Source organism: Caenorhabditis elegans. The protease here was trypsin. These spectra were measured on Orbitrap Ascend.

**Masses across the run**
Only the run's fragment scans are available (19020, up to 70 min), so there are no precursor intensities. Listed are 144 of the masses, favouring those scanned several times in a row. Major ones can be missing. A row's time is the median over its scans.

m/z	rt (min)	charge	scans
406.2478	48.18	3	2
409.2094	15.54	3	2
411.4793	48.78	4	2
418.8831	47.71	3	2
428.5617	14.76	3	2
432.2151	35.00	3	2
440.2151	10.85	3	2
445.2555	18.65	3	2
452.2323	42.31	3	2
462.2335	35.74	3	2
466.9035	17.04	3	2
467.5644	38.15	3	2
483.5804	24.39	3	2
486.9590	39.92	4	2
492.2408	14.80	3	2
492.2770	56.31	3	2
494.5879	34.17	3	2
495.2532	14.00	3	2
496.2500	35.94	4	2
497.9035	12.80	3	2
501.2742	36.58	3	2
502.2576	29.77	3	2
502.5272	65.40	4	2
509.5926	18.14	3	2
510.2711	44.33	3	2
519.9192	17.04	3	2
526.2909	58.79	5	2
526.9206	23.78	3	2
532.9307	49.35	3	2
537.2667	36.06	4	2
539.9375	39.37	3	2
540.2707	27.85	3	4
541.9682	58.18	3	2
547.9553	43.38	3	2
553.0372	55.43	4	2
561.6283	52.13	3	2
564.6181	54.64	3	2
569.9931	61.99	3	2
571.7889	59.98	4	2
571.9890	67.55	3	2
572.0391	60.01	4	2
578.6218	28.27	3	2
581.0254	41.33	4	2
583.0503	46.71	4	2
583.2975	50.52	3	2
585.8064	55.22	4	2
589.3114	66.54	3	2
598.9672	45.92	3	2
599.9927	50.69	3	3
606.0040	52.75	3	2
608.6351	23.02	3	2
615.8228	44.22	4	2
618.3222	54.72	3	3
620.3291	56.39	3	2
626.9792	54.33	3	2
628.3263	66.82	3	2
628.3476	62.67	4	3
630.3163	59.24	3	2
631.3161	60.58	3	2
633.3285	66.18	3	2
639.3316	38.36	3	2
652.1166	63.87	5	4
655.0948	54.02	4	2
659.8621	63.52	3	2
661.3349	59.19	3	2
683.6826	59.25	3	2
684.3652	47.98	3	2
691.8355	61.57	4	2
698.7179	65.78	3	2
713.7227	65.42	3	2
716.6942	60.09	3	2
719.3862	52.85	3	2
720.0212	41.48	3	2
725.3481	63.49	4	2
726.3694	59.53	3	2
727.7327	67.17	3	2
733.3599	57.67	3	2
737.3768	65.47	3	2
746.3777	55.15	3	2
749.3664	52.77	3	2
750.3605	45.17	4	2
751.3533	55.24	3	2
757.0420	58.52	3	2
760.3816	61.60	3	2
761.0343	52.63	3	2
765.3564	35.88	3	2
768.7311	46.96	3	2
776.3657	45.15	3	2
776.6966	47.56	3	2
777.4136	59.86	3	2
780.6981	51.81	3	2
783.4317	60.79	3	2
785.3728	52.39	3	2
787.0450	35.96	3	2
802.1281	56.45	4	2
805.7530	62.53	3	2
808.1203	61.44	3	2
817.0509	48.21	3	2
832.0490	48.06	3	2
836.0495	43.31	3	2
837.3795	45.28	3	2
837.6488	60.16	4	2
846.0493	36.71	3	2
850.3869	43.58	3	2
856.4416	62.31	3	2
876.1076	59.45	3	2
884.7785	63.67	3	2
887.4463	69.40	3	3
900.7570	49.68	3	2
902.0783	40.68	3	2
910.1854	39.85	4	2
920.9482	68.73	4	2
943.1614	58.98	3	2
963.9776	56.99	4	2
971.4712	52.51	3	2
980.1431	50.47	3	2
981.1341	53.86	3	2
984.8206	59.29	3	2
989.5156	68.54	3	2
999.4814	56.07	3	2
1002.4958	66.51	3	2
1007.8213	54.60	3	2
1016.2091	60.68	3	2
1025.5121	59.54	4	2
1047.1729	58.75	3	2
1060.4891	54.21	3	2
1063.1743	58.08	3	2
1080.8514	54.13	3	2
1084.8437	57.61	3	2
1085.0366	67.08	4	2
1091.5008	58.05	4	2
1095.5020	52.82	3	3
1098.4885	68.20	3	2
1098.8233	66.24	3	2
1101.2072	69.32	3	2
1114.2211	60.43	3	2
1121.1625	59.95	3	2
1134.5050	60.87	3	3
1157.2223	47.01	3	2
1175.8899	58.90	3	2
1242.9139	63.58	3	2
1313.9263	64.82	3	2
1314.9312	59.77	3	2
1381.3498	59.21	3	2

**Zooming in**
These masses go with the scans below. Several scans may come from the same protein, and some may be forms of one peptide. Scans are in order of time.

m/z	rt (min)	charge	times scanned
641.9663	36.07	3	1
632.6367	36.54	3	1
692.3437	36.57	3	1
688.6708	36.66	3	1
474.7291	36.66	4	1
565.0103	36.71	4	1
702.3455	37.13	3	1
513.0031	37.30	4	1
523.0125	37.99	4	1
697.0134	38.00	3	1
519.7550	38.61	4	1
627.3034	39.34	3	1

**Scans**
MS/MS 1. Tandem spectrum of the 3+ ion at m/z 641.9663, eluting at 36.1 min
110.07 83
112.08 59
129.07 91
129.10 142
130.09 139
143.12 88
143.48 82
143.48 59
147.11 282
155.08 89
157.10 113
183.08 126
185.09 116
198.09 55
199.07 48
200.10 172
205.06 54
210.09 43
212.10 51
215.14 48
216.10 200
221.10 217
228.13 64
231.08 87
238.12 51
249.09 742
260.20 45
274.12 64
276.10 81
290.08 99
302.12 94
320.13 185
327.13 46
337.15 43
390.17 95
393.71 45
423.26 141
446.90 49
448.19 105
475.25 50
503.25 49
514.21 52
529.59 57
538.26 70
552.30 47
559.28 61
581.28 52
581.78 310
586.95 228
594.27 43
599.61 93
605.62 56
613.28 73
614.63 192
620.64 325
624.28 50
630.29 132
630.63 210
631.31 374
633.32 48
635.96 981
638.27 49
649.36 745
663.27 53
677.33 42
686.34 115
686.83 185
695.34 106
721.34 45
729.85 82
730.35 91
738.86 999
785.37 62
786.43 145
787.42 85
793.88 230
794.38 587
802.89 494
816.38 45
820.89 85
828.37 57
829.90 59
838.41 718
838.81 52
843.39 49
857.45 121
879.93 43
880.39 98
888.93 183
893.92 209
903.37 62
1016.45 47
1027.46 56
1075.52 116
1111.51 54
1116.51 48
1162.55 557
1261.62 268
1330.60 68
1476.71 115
Assignment: M[Oxidation]TAQSQVSW[Dioxidation]AHPEYIK
Probability correct: 90%
Close rivals: none in contention
Peak labels: 110.07 -> immonium H, 129.10 -> y1-H2O, 130.09 -> y1-NH3, 147.11 -> y1, 185.09 -> b2-CH4SO, 198.09 -> int(QS-H2O), 200.10 -> int(AQ), 216.10 -> int(QS), 221.10 -> a2, 228.13 -> int(QV), 231.08 -> b2-H2O, 249.09 -> b2, 260.20 -> y2, 302.12 -> b3-H2O, 320.13 -> b3, 390.17 -> int(PEY), 393.71 -> y6²⁺, 423.26 -> y3, 448.19 -> b4, 503.25 -> int(PEYI), 514.21 -> int(SW[Dioxidation]AH), 538.26 -> y8²⁺, 552.30 -> y4, 559.28 -> y14³⁺, 581.78 -> y9²⁺, 620.64 -> precursor-CH4SO³⁺, 631.31 -> y10²⁺, 635.96 -> precursor-H2O³⁺, 638.27 -> b11²⁺, 649.36 -> y5, 663.27 -> b6, 686.34 -> y11-H2O²⁺, 686.83 -> y11-NH3²⁺, 695.34 -> y11²⁺, 729.85 -> y12-H2O²⁺, 730.35 -> y12-NH3²⁺, 738.86 -> y12²⁺, 793.88 -> y13-H2O²⁺, 794.38 -> y13-NH3²⁺, 802.89 -> y13²⁺, 829.90 -> y14-NH3²⁺, 838.41 -> y14²⁺, 857.45 -> y7, 879.93 -> y15-H2O²⁺, 880.39 -> b15-H2O²⁺, 888.93 -> y15²⁺, 1075.52 -> y8, 1162.55 -> y9, 1261.62 -> y10, 1476.71 -> y12

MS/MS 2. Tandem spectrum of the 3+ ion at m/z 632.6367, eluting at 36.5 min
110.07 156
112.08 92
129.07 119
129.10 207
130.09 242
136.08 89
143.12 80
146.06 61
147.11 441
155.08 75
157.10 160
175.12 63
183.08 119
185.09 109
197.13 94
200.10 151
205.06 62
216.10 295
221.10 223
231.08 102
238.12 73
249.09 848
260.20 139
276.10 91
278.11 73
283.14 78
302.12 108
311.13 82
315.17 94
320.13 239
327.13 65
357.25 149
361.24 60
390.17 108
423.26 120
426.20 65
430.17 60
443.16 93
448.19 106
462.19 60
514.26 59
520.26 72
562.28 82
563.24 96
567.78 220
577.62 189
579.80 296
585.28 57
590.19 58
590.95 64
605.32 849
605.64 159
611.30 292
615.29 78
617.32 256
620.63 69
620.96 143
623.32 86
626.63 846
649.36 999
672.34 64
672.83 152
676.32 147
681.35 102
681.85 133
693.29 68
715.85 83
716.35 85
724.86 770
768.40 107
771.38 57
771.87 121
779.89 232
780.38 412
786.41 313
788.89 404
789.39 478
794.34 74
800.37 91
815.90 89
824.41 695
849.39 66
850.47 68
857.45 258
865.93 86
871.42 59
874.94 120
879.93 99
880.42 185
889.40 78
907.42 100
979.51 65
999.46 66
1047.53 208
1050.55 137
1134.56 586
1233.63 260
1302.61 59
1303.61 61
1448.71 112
Relative to scan 1, the neutral mass is about 27.99 Da lighter. Shared peaks include that scan's b2, b3, b4, y1, y2, y3, y5 and y7. Shifted by that mass, divided by the ion's charge: that scan's y8 to 1047.53, y9 to 1134.56, y9²⁺ to 567.78, y10 to 1233.63, y10²⁺ to 617.32.
Assignment: M[Oxidation]TAQSQVSW[Trp->Kynurenin]AHPEYIK
Probability correct: 90%
Close rivals: none in contention
Peak labels: 110.07 -> immonium H, 129.10 -> y1-H2O, 130.09 -> y1-NH3, 136.08 -> immonium Y, 147.11 -> y1, 185.09 -> b2-CH4SO, 200.10 -> int(AQ), 216.10 -> int(QS), 221.10 -> a2, 231.08 -> b2-H2O, 249.09 -> b2, 260.20 -> y2, 278.11 -> int(SW[Trp->Kynurenin]), 302.12 -> b3-H2O, 315.17 -> int(SQV), 320.13 -> b3, 390.17 -> int(PEY), 423.26 -> y3, 430.17 -> b4-H2O, 448.19 -> b4, 567.78 -> y9²⁺, 611.30 -> precursor-CH4SO³⁺, 617.32 -> y10²⁺, 626.63 -> precursor-H2O³⁺, 649.36 -> y5, 672.34 -> y11-H2O²⁺, 672.83 -> y11-NH3²⁺, 681.35 -> y11²⁺, 681.85 -> y11²⁺ iso1, 715.85 -> y12-H2O²⁺, 716.35 -> y12-NH3²⁺, 724.86 -> y12²⁺, 768.40 -> y6-H2O, 779.89 -> y13-H2O²⁺, 780.38 -> y13-NH3²⁺, 786.41 -> y6, 788.89 -> y13²⁺, 789.39 -> y13²⁺ iso1, 815.90 -> y14-NH3²⁺, 824.41 -> y14²⁺, 857.45 -> y7, 865.93 -> y15-H2O²⁺, 874.94 -> y15²⁺, 1047.53 -> y8, 1134.56 -> y9, 1233.63 -> y10, 1448.71 -> y12

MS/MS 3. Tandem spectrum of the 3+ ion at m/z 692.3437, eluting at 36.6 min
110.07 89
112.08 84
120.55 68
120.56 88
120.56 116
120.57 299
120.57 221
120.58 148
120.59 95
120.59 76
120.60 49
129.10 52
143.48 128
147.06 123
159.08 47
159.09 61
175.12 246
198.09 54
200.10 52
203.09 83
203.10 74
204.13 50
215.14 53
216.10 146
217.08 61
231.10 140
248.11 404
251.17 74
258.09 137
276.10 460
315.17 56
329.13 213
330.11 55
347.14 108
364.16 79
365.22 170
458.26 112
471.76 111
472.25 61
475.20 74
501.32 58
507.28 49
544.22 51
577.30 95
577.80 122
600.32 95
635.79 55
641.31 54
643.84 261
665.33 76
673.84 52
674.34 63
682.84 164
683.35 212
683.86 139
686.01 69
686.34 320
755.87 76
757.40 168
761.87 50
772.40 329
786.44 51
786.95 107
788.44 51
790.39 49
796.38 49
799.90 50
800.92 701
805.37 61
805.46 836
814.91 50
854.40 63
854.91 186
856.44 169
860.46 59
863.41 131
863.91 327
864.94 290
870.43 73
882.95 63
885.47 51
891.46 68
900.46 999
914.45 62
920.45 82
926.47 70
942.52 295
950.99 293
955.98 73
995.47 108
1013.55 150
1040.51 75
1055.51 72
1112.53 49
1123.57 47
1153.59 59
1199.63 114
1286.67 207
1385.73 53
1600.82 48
Assignment: [Carbamyl]-MTAQSQVSWAHPEYIKR
Probability correct: 85%
Close rivals: none in contention
Peak labels: 110.07 -> immonium H, 147.06 -> a1, 159.09 -> immonium W, 175.12 -> y1, 198.09 -> int(QS-H2O), 200.10 -> int(AQ), 216.10 -> int(QS), 248.11 -> a2, 258.09 -> b2-H2O, 276.10 -> b2, 315.17 -> int(SQV), 329.13 -> b3-H2O, 347.14 -> b3, 364.16 -> int(HPE), 471.76 -> y7²⁺, 475.20 -> b4, 507.28 -> y8²⁺, 544.22 -> b5-H2O, 600.32 -> y9²⁺, 635.79 -> b11²⁺, 643.84 -> y10²⁺, 686.34 -> precursor-H2O³⁺, 757.40 -> y12²⁺, 788.44 -> y6-NH3, 800.92 -> y13²⁺, 805.46 -> y6, 856.44 -> y14-NH3²⁺, 864.94 -> y14²⁺, 891.46 -> y15-H2O²⁺, 900.46 -> y15²⁺, 942.52 -> y7, 950.99 -> y16²⁺, 1013.55 -> y8, 1199.63 -> y9, 1286.67 -> y10, 1385.73 -> y11, 1600.82 -> y13

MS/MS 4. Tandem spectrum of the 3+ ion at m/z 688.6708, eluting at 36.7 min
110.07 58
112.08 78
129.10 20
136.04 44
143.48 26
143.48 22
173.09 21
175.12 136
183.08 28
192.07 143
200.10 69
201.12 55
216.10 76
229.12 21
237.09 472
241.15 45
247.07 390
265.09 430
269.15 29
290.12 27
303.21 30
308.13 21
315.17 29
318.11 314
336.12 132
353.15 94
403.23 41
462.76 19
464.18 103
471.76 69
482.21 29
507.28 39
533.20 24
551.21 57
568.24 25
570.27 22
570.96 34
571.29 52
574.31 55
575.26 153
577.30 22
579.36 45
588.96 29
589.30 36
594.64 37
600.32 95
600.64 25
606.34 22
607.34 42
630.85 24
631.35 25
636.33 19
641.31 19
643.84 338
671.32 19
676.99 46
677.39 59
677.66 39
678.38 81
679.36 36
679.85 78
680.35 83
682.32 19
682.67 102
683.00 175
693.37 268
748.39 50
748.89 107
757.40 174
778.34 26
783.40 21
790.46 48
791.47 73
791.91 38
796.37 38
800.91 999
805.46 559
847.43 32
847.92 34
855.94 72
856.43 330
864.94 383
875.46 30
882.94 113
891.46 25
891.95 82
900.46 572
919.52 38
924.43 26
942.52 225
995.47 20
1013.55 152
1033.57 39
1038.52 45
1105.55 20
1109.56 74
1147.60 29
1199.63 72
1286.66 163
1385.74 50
Relative to scan 3, the neutral mass is about 11.02 Da lighter. Recurring here: that scan's y9²⁺, y10, y10²⁺, y11, y12²⁺, y13²⁺, y14²⁺ and y15²⁺. Shifted by that mass: that scan's b2 to 265.09, b3 to 336.12, b4 to 464.18.
Assignment: M[Dioxidation]TAQSQVSWAHPEYIKR
Probability correct: 85%
Close rivals: none in contention
Peak labels: 110.07 -> immonium H, 136.04 -> a1, 173.09 -> int(TA), 175.12 -> y1, 200.10 -> int(AQ), 216.10 -> int(QS), 237.09 -> a2, 247.07 -> b2-H2O, 265.09 -> b2, 303.21 -> y2, 308.13 -> a3, 315.17 -> int(SQV), 318.11 -> b3-H2O, 336.12 -> b3, 403.23 -> y6²⁺, 462.76 -> y7-H2O²⁺, 464.18 -> b4, 471.76 -> y7²⁺, 482.21 -> int(SWAH), 507.28 -> y8²⁺, 533.20 -> b5-H2O, 551.21 -> b5, 579.36 -> y4, 600.32 -> y9²⁺, 600.64 -> y15³⁺, 631.35 -> int(PEYIK), 643.84 -> y10²⁺, 682.67 -> precursor-H2O³⁺, 683.00 -> precursor-NH3³⁺, 693.37 -> y11²⁺, 748.39 -> y12-H2O²⁺, 748.89 -> y12-NH3²⁺, 757.40 -> y12²⁺, 778.34 -> b7, 791.91 -> y13-H2O²⁺, 800.91 -> y13²⁺, 805.46 -> y6, 855.94 -> y14-H2O²⁺, 856.43 -> y14-NH3²⁺, 864.94 -> y14²⁺, 891.46 -> y15-H2O²⁺, 891.95 -> y15-NH3²⁺, 900.46 -> y15²⁺, 942.52 -> y7, 1013.55 -> y8, 1199.63 -> y9, 1286.66 -> y10, 1385.74 -> y11

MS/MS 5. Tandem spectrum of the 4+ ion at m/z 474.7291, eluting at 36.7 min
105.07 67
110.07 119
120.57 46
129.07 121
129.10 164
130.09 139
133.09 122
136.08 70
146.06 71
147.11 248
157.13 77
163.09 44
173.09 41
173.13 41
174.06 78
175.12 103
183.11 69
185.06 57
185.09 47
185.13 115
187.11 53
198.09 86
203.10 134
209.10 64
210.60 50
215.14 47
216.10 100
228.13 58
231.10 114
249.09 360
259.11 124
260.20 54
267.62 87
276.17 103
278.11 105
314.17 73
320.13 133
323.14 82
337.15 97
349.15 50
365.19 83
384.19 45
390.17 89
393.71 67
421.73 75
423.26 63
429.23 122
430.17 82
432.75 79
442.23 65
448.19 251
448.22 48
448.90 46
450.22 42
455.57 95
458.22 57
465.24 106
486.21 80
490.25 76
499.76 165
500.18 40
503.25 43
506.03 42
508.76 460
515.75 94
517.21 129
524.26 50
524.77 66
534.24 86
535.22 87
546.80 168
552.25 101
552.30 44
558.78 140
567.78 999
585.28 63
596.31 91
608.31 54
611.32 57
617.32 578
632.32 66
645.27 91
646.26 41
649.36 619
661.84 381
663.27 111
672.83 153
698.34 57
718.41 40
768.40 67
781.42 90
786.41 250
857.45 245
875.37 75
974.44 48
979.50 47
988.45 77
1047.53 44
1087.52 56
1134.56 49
The same neutral mass as scan 2, at another charge and at about the same time. Shared peaks include that scan's y3, y5, y6, y7, y8, y9, y9²⁺ and y10²⁺.
Assignment: M[Oxidation]TAQSQVSW[Trp->Kynurenin]AHPEYIK
Probability correct: 90%
Close rivals: none in contention
Peak labels: 110.07 -> immonium H, 129.10 -> y1-H2O, 130.09 -> y1-NH3, 136.08 -> immonium Y, 147.11 -> y1, 173.09 -> int(TA), 185.09 -> b2-CH4SO, 187.11 -> int(VS), 198.09 -> int(QS-H2O), 209.10 -> int(AH), 216.10 -> int(QS), 228.13 -> int(QV), 249.09 -> b2, 260.20 -> y2, 278.11 -> int(SW[Trp->Kynurenin]), 320.13 -> b3, 349.15 -> int(SW[Trp->Kynurenin]A), 384.19 -> b4-CH4SO, 390.17 -> int(PEY), 393.71 -> y6²⁺, 423.26 -> y3, 429.23 -> y7²⁺, 430.17 -> b4-H2O, 448.19 -> b4, 448.22 -> int(VSW[Trp->Kynurenin]A), 486.21 -> int(SW[Trp->Kynurenin]AH), 503.25 -> int(PEYI), 515.75 -> y8-NH3²⁺, 517.21 -> b5-H2O, 524.26 -> y8²⁺, 524.77 -> y8²⁺ iso1, 535.22 -> b5, 552.30 -> y4, 558.78 -> y9-H2O²⁺, 567.78 -> y9²⁺, 608.31 -> y10-H2O²⁺, 617.32 -> y10²⁺, 645.27 -> b6-H2O, 649.36 -> y5, 663.27 -> b6, 672.83 -> y11-NH3²⁺, 768.40 -> y6-H2O, 786.41 -> y6, 857.45 -> y7, 1047.53 -> y8, 1134.56 -> y9

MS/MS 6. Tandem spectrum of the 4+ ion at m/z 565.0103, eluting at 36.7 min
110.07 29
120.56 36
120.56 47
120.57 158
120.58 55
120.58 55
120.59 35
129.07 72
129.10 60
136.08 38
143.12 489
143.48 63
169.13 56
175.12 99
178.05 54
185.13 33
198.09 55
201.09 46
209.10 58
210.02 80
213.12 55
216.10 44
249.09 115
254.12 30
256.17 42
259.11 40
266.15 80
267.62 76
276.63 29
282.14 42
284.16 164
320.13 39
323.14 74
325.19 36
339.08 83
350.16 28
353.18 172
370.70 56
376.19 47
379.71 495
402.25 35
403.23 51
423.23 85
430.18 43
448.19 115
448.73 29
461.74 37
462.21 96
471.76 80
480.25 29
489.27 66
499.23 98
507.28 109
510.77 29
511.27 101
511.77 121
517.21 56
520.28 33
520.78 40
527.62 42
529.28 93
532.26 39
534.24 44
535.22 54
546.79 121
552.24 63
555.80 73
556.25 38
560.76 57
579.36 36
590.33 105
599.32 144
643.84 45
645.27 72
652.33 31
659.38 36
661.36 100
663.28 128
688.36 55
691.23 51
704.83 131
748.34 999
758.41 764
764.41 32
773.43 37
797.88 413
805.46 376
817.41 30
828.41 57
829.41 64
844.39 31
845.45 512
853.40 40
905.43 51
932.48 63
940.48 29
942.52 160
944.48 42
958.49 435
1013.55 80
Assignment: M[Oxidation]TAQSQVSWAHPEYIKRR with an iron(III) ion in place of three protons (+52.911 Da); the site is not settled
Probability correct: 40%
Close rivals: none in contention
Peak labels: 110.07 -> immonium H, 136.08 -> immonium Y, 175.12 -> y1, 249.09 -> b2, 320.13 -> b3, 430.18 -> b4-H2O, 448.19 -> b4, 499.23 -> y11³⁺, 517.21 -> b5-H2O, 532.26 -> y12³⁺, 535.22 -> b5, 560.76 -> precursor-NH3⁴⁺, 645.27 -> b6-H2O, 663.28 -> b6, 704.83 -> y10²⁺, 748.34 -> y11²⁺, 797.88 -> y12²⁺, 853.40 -> y13-NH3²⁺, 905.43 -> y14²⁺

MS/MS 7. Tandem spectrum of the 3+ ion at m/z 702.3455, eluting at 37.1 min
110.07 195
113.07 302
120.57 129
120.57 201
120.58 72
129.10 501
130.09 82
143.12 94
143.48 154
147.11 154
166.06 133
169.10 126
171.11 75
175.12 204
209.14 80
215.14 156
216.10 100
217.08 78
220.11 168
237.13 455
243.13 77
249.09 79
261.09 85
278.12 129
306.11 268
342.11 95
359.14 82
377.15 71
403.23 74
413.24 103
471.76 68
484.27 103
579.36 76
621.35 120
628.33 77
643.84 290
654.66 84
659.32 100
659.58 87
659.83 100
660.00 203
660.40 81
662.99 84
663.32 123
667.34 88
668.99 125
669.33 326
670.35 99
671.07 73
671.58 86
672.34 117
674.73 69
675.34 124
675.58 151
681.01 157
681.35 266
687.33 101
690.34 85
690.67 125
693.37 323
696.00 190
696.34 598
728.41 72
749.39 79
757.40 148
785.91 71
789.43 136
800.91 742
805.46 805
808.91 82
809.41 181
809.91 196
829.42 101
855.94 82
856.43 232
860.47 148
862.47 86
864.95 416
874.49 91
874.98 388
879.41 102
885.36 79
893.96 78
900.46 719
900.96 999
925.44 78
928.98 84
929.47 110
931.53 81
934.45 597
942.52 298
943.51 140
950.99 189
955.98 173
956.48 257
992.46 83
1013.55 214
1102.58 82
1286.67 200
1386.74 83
Compared with scan 3, this peptide measures about 30.01 Da heavier. Recurring here: that scan's y8, y10, y10²⁺, y12²⁺, y13²⁺, y14²⁺, y15²⁺ and y16²⁺. Shifted by that mass: that scan's b2 to 306.11, b3 to 377.15.
Assignment: [Carbamidomethyl]-M[Oxidation]TAQSQVSWAHPEYIKR
Probability correct: 90%
Close rivals: none in contention
Peak labels: 110.07 -> immonium H, 175.12 -> y1, 278.12 -> a2, 306.11 -> b2, 359.14 -> b3-H2O, 377.15 -> b3, 403.23 -> y6²⁺, 471.76 -> y7²⁺, 579.36 -> y4, 643.84 -> y10²⁺, 681.01 -> precursor-CH4SO³⁺, 681.35 -> precursor-CH4SO³⁺ iso1, 693.37 -> y11²⁺, 696.34 -> precursor-H2O³⁺, 757.40 -> y12²⁺, 800.91 -> y13²⁺, 805.46 -> y6, 855.94 -> y14-H2O²⁺, 856.43 -> y14-NH3²⁺, 864.95 -> y14²⁺, 900.46 -> y15²⁺, 900.96 -> y15²⁺ iso1, 942.52 -> y7, 950.99 -> y16²⁺, 1013.55 -> y8, 1286.67 -> y10

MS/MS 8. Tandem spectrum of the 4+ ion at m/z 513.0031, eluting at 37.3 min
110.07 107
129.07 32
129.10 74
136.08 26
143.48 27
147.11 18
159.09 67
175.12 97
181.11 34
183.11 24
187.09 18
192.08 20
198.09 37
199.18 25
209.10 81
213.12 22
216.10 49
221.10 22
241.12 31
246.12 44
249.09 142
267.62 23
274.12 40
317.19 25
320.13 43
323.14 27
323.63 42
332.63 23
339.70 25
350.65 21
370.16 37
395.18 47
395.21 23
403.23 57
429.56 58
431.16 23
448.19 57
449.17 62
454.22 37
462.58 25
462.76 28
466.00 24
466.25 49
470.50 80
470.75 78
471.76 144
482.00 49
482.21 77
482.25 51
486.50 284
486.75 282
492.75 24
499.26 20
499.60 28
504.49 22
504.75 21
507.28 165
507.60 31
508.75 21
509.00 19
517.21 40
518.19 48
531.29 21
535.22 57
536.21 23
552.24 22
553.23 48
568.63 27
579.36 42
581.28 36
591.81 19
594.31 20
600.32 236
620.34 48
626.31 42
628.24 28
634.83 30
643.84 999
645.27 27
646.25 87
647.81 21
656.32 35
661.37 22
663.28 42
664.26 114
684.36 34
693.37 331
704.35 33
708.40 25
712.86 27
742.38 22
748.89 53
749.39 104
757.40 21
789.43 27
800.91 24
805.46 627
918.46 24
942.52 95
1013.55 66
Assignment: M[Oxidation]TAQSQVSWAHPEYIKR at M+1
Probability correct: 50%
Close rivals: M[Oxidation]TAQ[Deamidated]SQVSWAHPEYIKR, 35%
Either deamidation, or the instrument picked a heavier isotope.
Peak labels, assuming the first: 110.07 -> immonium H, 136.08 -> immonium Y, 159.09 -> immonium W, 175.12 -> y1, 181.11 -> int(AH-CO), 198.09 -> int(QS-H2O), 209.10 -> int(AH), 216.10 -> int(QS), 221.10 -> a2, 246.12 -> int(SW-CO), 249.09 -> b2, 274.12 -> int(SW), 320.13 -> b3, 395.18 -> int(WAH), 403.23 -> y6²⁺, 429.56 -> y10³⁺, 431.16 -> b4-NH3, 448.19 -> b4, 462.58 -> y11³⁺, 462.76 -> y7-H2O²⁺, 471.76 -> y7²⁺, 482.21 -> int(SWAH), 507.28 -> y8²⁺, 517.21 -> b5-H2O, 518.19 -> b5-NH3, 535.22 -> b5, 579.36 -> y4, 591.81 -> y9-NH3²⁺, 600.32 -> y9²⁺, 634.83 -> y10-H2O²⁺, 643.84 -> y10²⁺, 645.27 -> b6-H2O, 646.25 -> b6-NH3, 663.28 -> b6, 684.36 -> y11-H2O²⁺, 693.37 -> y11²⁺, 708.40 -> y5, 748.89 -> y12-NH3²⁺, 749.39 -> y12-NH3²⁺ iso1, 757.40 -> y12²⁺, 800.91 -> y13²⁺, 805.46 -> y6, 942.52 -> y7, 1013.55 -> y8

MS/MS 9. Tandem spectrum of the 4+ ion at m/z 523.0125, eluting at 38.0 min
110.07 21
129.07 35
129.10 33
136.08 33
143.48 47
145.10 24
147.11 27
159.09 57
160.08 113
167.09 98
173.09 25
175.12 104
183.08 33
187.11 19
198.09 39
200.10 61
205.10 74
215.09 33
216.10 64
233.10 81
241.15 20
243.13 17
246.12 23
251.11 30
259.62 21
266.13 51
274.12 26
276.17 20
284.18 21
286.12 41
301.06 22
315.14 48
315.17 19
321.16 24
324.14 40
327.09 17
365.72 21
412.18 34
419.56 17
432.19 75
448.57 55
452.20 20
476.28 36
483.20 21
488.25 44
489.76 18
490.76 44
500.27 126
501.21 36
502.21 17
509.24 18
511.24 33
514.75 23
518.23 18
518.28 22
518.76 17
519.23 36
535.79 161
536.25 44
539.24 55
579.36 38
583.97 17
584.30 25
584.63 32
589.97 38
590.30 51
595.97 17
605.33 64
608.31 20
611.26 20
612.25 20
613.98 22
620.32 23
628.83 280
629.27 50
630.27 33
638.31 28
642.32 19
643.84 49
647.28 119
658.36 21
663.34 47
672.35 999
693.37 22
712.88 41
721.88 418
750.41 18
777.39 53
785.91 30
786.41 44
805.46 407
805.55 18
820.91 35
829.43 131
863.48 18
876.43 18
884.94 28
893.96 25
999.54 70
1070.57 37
Relative to scan 7, the neutral mass is about 15.99 Da lighter. Recurring here: that scan's y1, y4 and y6.
Assignment: MTAQSQVSWAH[Carbamidomethyl]PEYIKR
Probability correct: 90%
Close rivals: none in contention
Peak labels: 110.07 -> immonium H, 136.08 -> immonium Y, 145.10 -> int(TA-CO), 159.09 -> immonium W, 173.09 -> int(TA), 175.12 -> y1, 187.11 -> int(VS), 198.09 -> int(QS-H2O), 200.10 -> int(AQ), 205.10 -> a2, 215.09 -> b2-H2O, 216.10 -> int(QS), 233.10 -> b2, 246.12 -> int(SW-CO), 266.13 -> int(AH[Carbamidomethyl]), 274.12 -> int(SW), 286.12 -> b3-H2O, 315.17 -> int(SQV), 419.56 -> y9³⁺, 432.19 -> b4, 448.57 -> y10³⁺, 452.20 -> int(WAH[Carbamidomethyl]), 500.27 -> y7²⁺, 501.21 -> b5-H2O, 518.76 -> precursor-NH3⁴⁺, 519.23 -> b5, 535.79 -> y8²⁺, 539.24 -> int(SWAH[Carbamidomethyl]), 579.36 -> y4, 595.97 -> y14³⁺, 620.32 -> y9-NH3²⁺, 628.83 -> y9²⁺, 629.27 -> b6-H2O, 647.28 -> b6, 663.34 -> y10-H2O²⁺, 672.35 -> y10²⁺, 712.88 -> y11-H2O²⁺, 721.88 -> y11²⁺, 777.39 -> y12-NH3²⁺, 785.91 -> y12²⁺, 786.41 -> y12²⁺ iso1, 805.46 -> y6, 820.91 -> y13-NH3²⁺, 829.43 -> y13²⁺, 884.94 -> y14-NH3²⁺, 999.54 -> y7, 1070.57 -> y8

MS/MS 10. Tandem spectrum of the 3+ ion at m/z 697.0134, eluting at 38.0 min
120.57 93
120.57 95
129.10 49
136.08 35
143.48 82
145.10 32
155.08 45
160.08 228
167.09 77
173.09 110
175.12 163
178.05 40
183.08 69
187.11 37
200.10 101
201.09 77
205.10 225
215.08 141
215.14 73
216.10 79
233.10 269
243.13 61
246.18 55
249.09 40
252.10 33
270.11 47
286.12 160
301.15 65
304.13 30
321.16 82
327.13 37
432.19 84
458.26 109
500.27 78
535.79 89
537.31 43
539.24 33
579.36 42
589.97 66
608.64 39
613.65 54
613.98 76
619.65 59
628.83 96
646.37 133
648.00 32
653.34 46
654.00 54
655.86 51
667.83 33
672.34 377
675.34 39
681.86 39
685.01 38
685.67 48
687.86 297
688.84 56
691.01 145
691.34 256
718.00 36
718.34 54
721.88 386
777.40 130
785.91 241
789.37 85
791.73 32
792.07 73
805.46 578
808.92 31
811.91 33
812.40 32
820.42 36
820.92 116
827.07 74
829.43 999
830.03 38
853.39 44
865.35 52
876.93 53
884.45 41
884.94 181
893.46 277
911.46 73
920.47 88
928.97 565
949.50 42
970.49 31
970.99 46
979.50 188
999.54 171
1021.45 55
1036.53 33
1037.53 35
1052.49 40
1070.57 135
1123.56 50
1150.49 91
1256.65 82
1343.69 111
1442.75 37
Same neutral mass as scan 9, at another charge and at about the same time. The peaks in common include that scan's y7²⁺, y8, y8²⁺, y9²⁺, y10²⁺, y11²⁺, y12²⁺ and y13²⁺.
Assignment: MTAQSQVSWAH[Carbamidomethyl]PEYIKR
Probability correct: 90%
Close rivals: none in contention
Peak labels: 136.08 -> immonium Y, 145.10 -> int(TA-CO), 155.08 -> int(TA-H2O), 173.09 -> int(TA), 175.12 -> y1, 187.11 -> int(VS), 200.10 -> int(AQ), 205.10 -> a2, 215.08 -> b2-H2O, 216.10 -> int(QS), 233.10 -> b2, 286.12 -> b3-H2O, 301.15 -> int(TAQ), 304.13 -> b3, 432.19 -> b4, 500.27 -> y7²⁺, 535.79 -> y8²⁺, 539.24 -> int(SWAH[Carbamidomethyl]), 579.36 -> y4, 619.65 -> y15³⁺, 628.83 -> y9²⁺, 653.34 -> y16³⁺, 672.34 -> y10²⁺, 691.01 -> precursor-H2O³⁺, 691.34 -> precursor-NH3³⁺, 721.88 -> y11²⁺, 777.40 -> y12-NH3²⁺, 785.91 -> y12²⁺, 805.46 -> y6, 820.42 -> y13-H2O²⁺, 820.92 -> y13-NH3²⁺, 829.43 -> y13²⁺, 884.45 -> y14-H2O²⁺, 884.94 -> y14-NH3²⁺, 893.46 -> y14²⁺, 928.97 -> y15²⁺, 970.49 -> y16-H2O²⁺, 970.99 -> y16-NH3²⁺, 979.50 -> y16²⁺, 999.54 -> y7, 1070.57 -> y8, 1256.65 -> y9, 1343.69 -> y10, 1442.75 -> y11

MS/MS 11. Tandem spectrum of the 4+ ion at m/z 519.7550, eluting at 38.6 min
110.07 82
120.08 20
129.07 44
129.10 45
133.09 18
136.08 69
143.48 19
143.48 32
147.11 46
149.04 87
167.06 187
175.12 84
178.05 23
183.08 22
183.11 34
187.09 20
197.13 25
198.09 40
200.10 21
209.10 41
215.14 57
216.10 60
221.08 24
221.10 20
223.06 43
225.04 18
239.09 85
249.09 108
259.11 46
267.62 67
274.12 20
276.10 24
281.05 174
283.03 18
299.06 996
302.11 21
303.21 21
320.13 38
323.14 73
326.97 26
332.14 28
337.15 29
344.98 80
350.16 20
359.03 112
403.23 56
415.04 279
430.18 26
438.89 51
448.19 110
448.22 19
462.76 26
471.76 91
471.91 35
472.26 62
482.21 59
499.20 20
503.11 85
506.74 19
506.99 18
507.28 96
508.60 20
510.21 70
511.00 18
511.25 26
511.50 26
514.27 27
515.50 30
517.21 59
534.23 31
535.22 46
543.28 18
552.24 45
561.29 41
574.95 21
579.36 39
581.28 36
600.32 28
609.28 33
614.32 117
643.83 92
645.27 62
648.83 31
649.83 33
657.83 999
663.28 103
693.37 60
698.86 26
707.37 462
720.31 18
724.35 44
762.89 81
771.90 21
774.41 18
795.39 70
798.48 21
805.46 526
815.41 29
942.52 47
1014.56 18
Relative to scan 7, the neutral mass is about 29.02 Da lighter. Shared peaks include that scan's y1, y4, y6, y6²⁺, y7 and y7²⁺.
Assignment: M[Oxidation]TAQSQVS[Formyl]WAHPEYIKR
Probability correct: 85%
Close rivals: none in contention
Peak labels: 110.07 -> immonium H, 136.08 -> immonium Y, 175.12 -> y1, 198.09 -> int(QS-H2O), 200.10 -> int(AQ), 209.10 -> int(AH), 216.10 -> int(QS), 221.10 -> a2, 249.09 -> b2, 302.11 -> b3-H2O, 303.21 -> y2, 320.13 -> b3, 403.23 -> y6²⁺, 430.18 -> b4-H2O, 438.89 -> y10³⁺, 448.19 -> b4, 462.76 -> y7-H2O²⁺, 471.76 -> y7²⁺, 471.91 -> y11³⁺, 507.28 -> y8²⁺, 510.21 -> int(S[Formyl]WAH), 515.50 -> precursor-NH3⁴⁺, 517.21 -> b5-H2O, 535.22 -> b5, 579.36 -> y4, 600.32 -> y9²⁺, 645.27 -> b6-H2O, 648.83 -> y10-H2O²⁺, 657.83 -> y10²⁺, 663.28 -> b6, 707.37 -> y11²⁺, 762.89 -> y12-NH3²⁺, 805.46 -> y6, 942.52 -> y7

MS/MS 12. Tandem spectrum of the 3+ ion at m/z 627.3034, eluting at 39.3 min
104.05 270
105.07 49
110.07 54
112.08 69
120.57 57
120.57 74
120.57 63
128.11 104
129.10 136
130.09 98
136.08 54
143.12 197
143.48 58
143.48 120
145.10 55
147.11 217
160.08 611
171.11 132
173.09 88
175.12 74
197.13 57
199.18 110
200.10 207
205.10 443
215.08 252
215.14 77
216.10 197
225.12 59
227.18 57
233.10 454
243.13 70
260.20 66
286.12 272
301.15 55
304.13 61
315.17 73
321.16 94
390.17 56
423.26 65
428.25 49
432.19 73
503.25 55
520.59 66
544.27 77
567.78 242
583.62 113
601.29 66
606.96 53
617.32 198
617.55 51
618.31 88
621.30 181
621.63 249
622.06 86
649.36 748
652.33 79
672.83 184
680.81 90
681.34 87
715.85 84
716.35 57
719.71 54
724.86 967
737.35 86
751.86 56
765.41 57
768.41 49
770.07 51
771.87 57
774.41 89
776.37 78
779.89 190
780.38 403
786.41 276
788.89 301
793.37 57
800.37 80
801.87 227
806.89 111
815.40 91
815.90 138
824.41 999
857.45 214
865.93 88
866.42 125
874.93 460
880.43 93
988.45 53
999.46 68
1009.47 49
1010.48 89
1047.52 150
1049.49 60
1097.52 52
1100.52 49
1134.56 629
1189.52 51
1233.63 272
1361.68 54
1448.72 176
Against scan 5, this peptide measures about 16.00 Da lighter. Recurring here: scan 5's y3, y5, y6, y7, y8, y9, y9²⁺ and y10²⁺. Moved by the same mass: that scan's b2 to 233.10, b3 to 304.13, b4 to 432.19.
Assignment: MTAQSQVSW[Trp->Kynurenin]AHPEYIK
Probability correct: 90%
Close rivals: none in contention
Peak labels: 104.05 -> immonium M, 110.07 -> immonium H, 129.10 -> y1-H2O, 130.09 -> y1-NH3, 136.08 -> immonium Y, 145.10 -> int(TA-CO), 147.11 -> y1, 173.09 -> int(TA), 200.10 -> int(AQ), 205.10 -> a2, 215.08 -> b2-H2O, 216.10 -> int(QS), 233.10 -> b2, 260.20 -> y2, 286.12 -> b3-H2O, 301.15 -> int(TAQ), 304.13 -> b3, 315.17 -> int(SQV), 390.17 -> int(PEY), 423.26 -> y3, 432.19 -> b4, 503.25 -> int(PEYI), 567.78 -> y9²⁺, 583.62 -> y15³⁺, 617.32 -> y10²⁺, 621.30 -> precursor-H2O³⁺, 621.63 -> precursor-NH3³⁺, 649.36 -> y5, 672.83 -> y11-NH3²⁺, 681.34 -> y11²⁺, 715.85 -> y12-H2O²⁺, 716.35 -> y12-NH3²⁺, 724.86 -> y12²⁺, 768.41 -> y6-H2O, 779.89 -> y13-H2O²⁺, 780.38 -> y13-NH3²⁺, 786.41 -> y6, 788.89 -> y13²⁺, 815.40 -> y14-H2O²⁺, 815.90 -> y14-NH3²⁺, 824.41 -> y14²⁺, 857.45 -> y7, 865.93 -> y15-H2O²⁺, 866.42 -> y15-NH3²⁺, 874.93 -> y15²⁺, 1047.52 -> y8, 1134.56 -> y9, 1233.63 -> y10, 1361.68 -> y11, 1448.72 -> y12

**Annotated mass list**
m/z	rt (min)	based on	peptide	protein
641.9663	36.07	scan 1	M[Oxidation]TAQSQVSW[Dioxidation]AHPEYIK	sdc-3
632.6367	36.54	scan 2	M[Oxidation]TAQSQVSW[Trp->Kynurenin]AHPEYIK	sdc-3
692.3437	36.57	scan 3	[Carbamyl]-MTAQSQVSWAHPEYIKR	sdc-3
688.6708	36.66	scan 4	M[Dioxidation]TAQSQVSWAHPEYIKR	sdc-3
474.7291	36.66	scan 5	M[Oxidation]TAQSQVSW[Trp->Kynurenin]AHPEYIK	sdc-3
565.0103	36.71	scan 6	M[Oxidation]TAQSQVSWAHPEYIKRR + an iron(III) ion in place of three protons (+52.911 Da) (site open) (only a guess)	sdc-3, if the peptide is right
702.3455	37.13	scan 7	[Carbamidomethyl]-M[Oxidation]TAQSQVSWAHPEYIKR	sdc-3
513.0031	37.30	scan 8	M[Oxidation]TAQSQVSWAHPEYIKR at M+1 (uncertain)	sdc-3
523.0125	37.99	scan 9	MTAQSQVSWAH[Carbamidomethyl]PEYIKR	sdc-3
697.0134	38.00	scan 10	MTAQSQVSWAH[Carbamidomethyl]PEYIKR	sdc-3
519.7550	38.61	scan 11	M[Oxidation]TAQSQVS[Formyl]WAHPEYIKR	sdc-3
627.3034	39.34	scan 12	MTAQSQVSW[Trp->Kynurenin]AHPEYIK	sdc-3

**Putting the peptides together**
- Scans 1, 2, 3, 4, 5, 7, 8, 9, 10, 11 and 12: 2 peptides of Zinc finger protein sdc-3 (sdc-3, P34706). These scans cover residues 1964-1980 of its 2150 residues. Scan 6 may belong here too.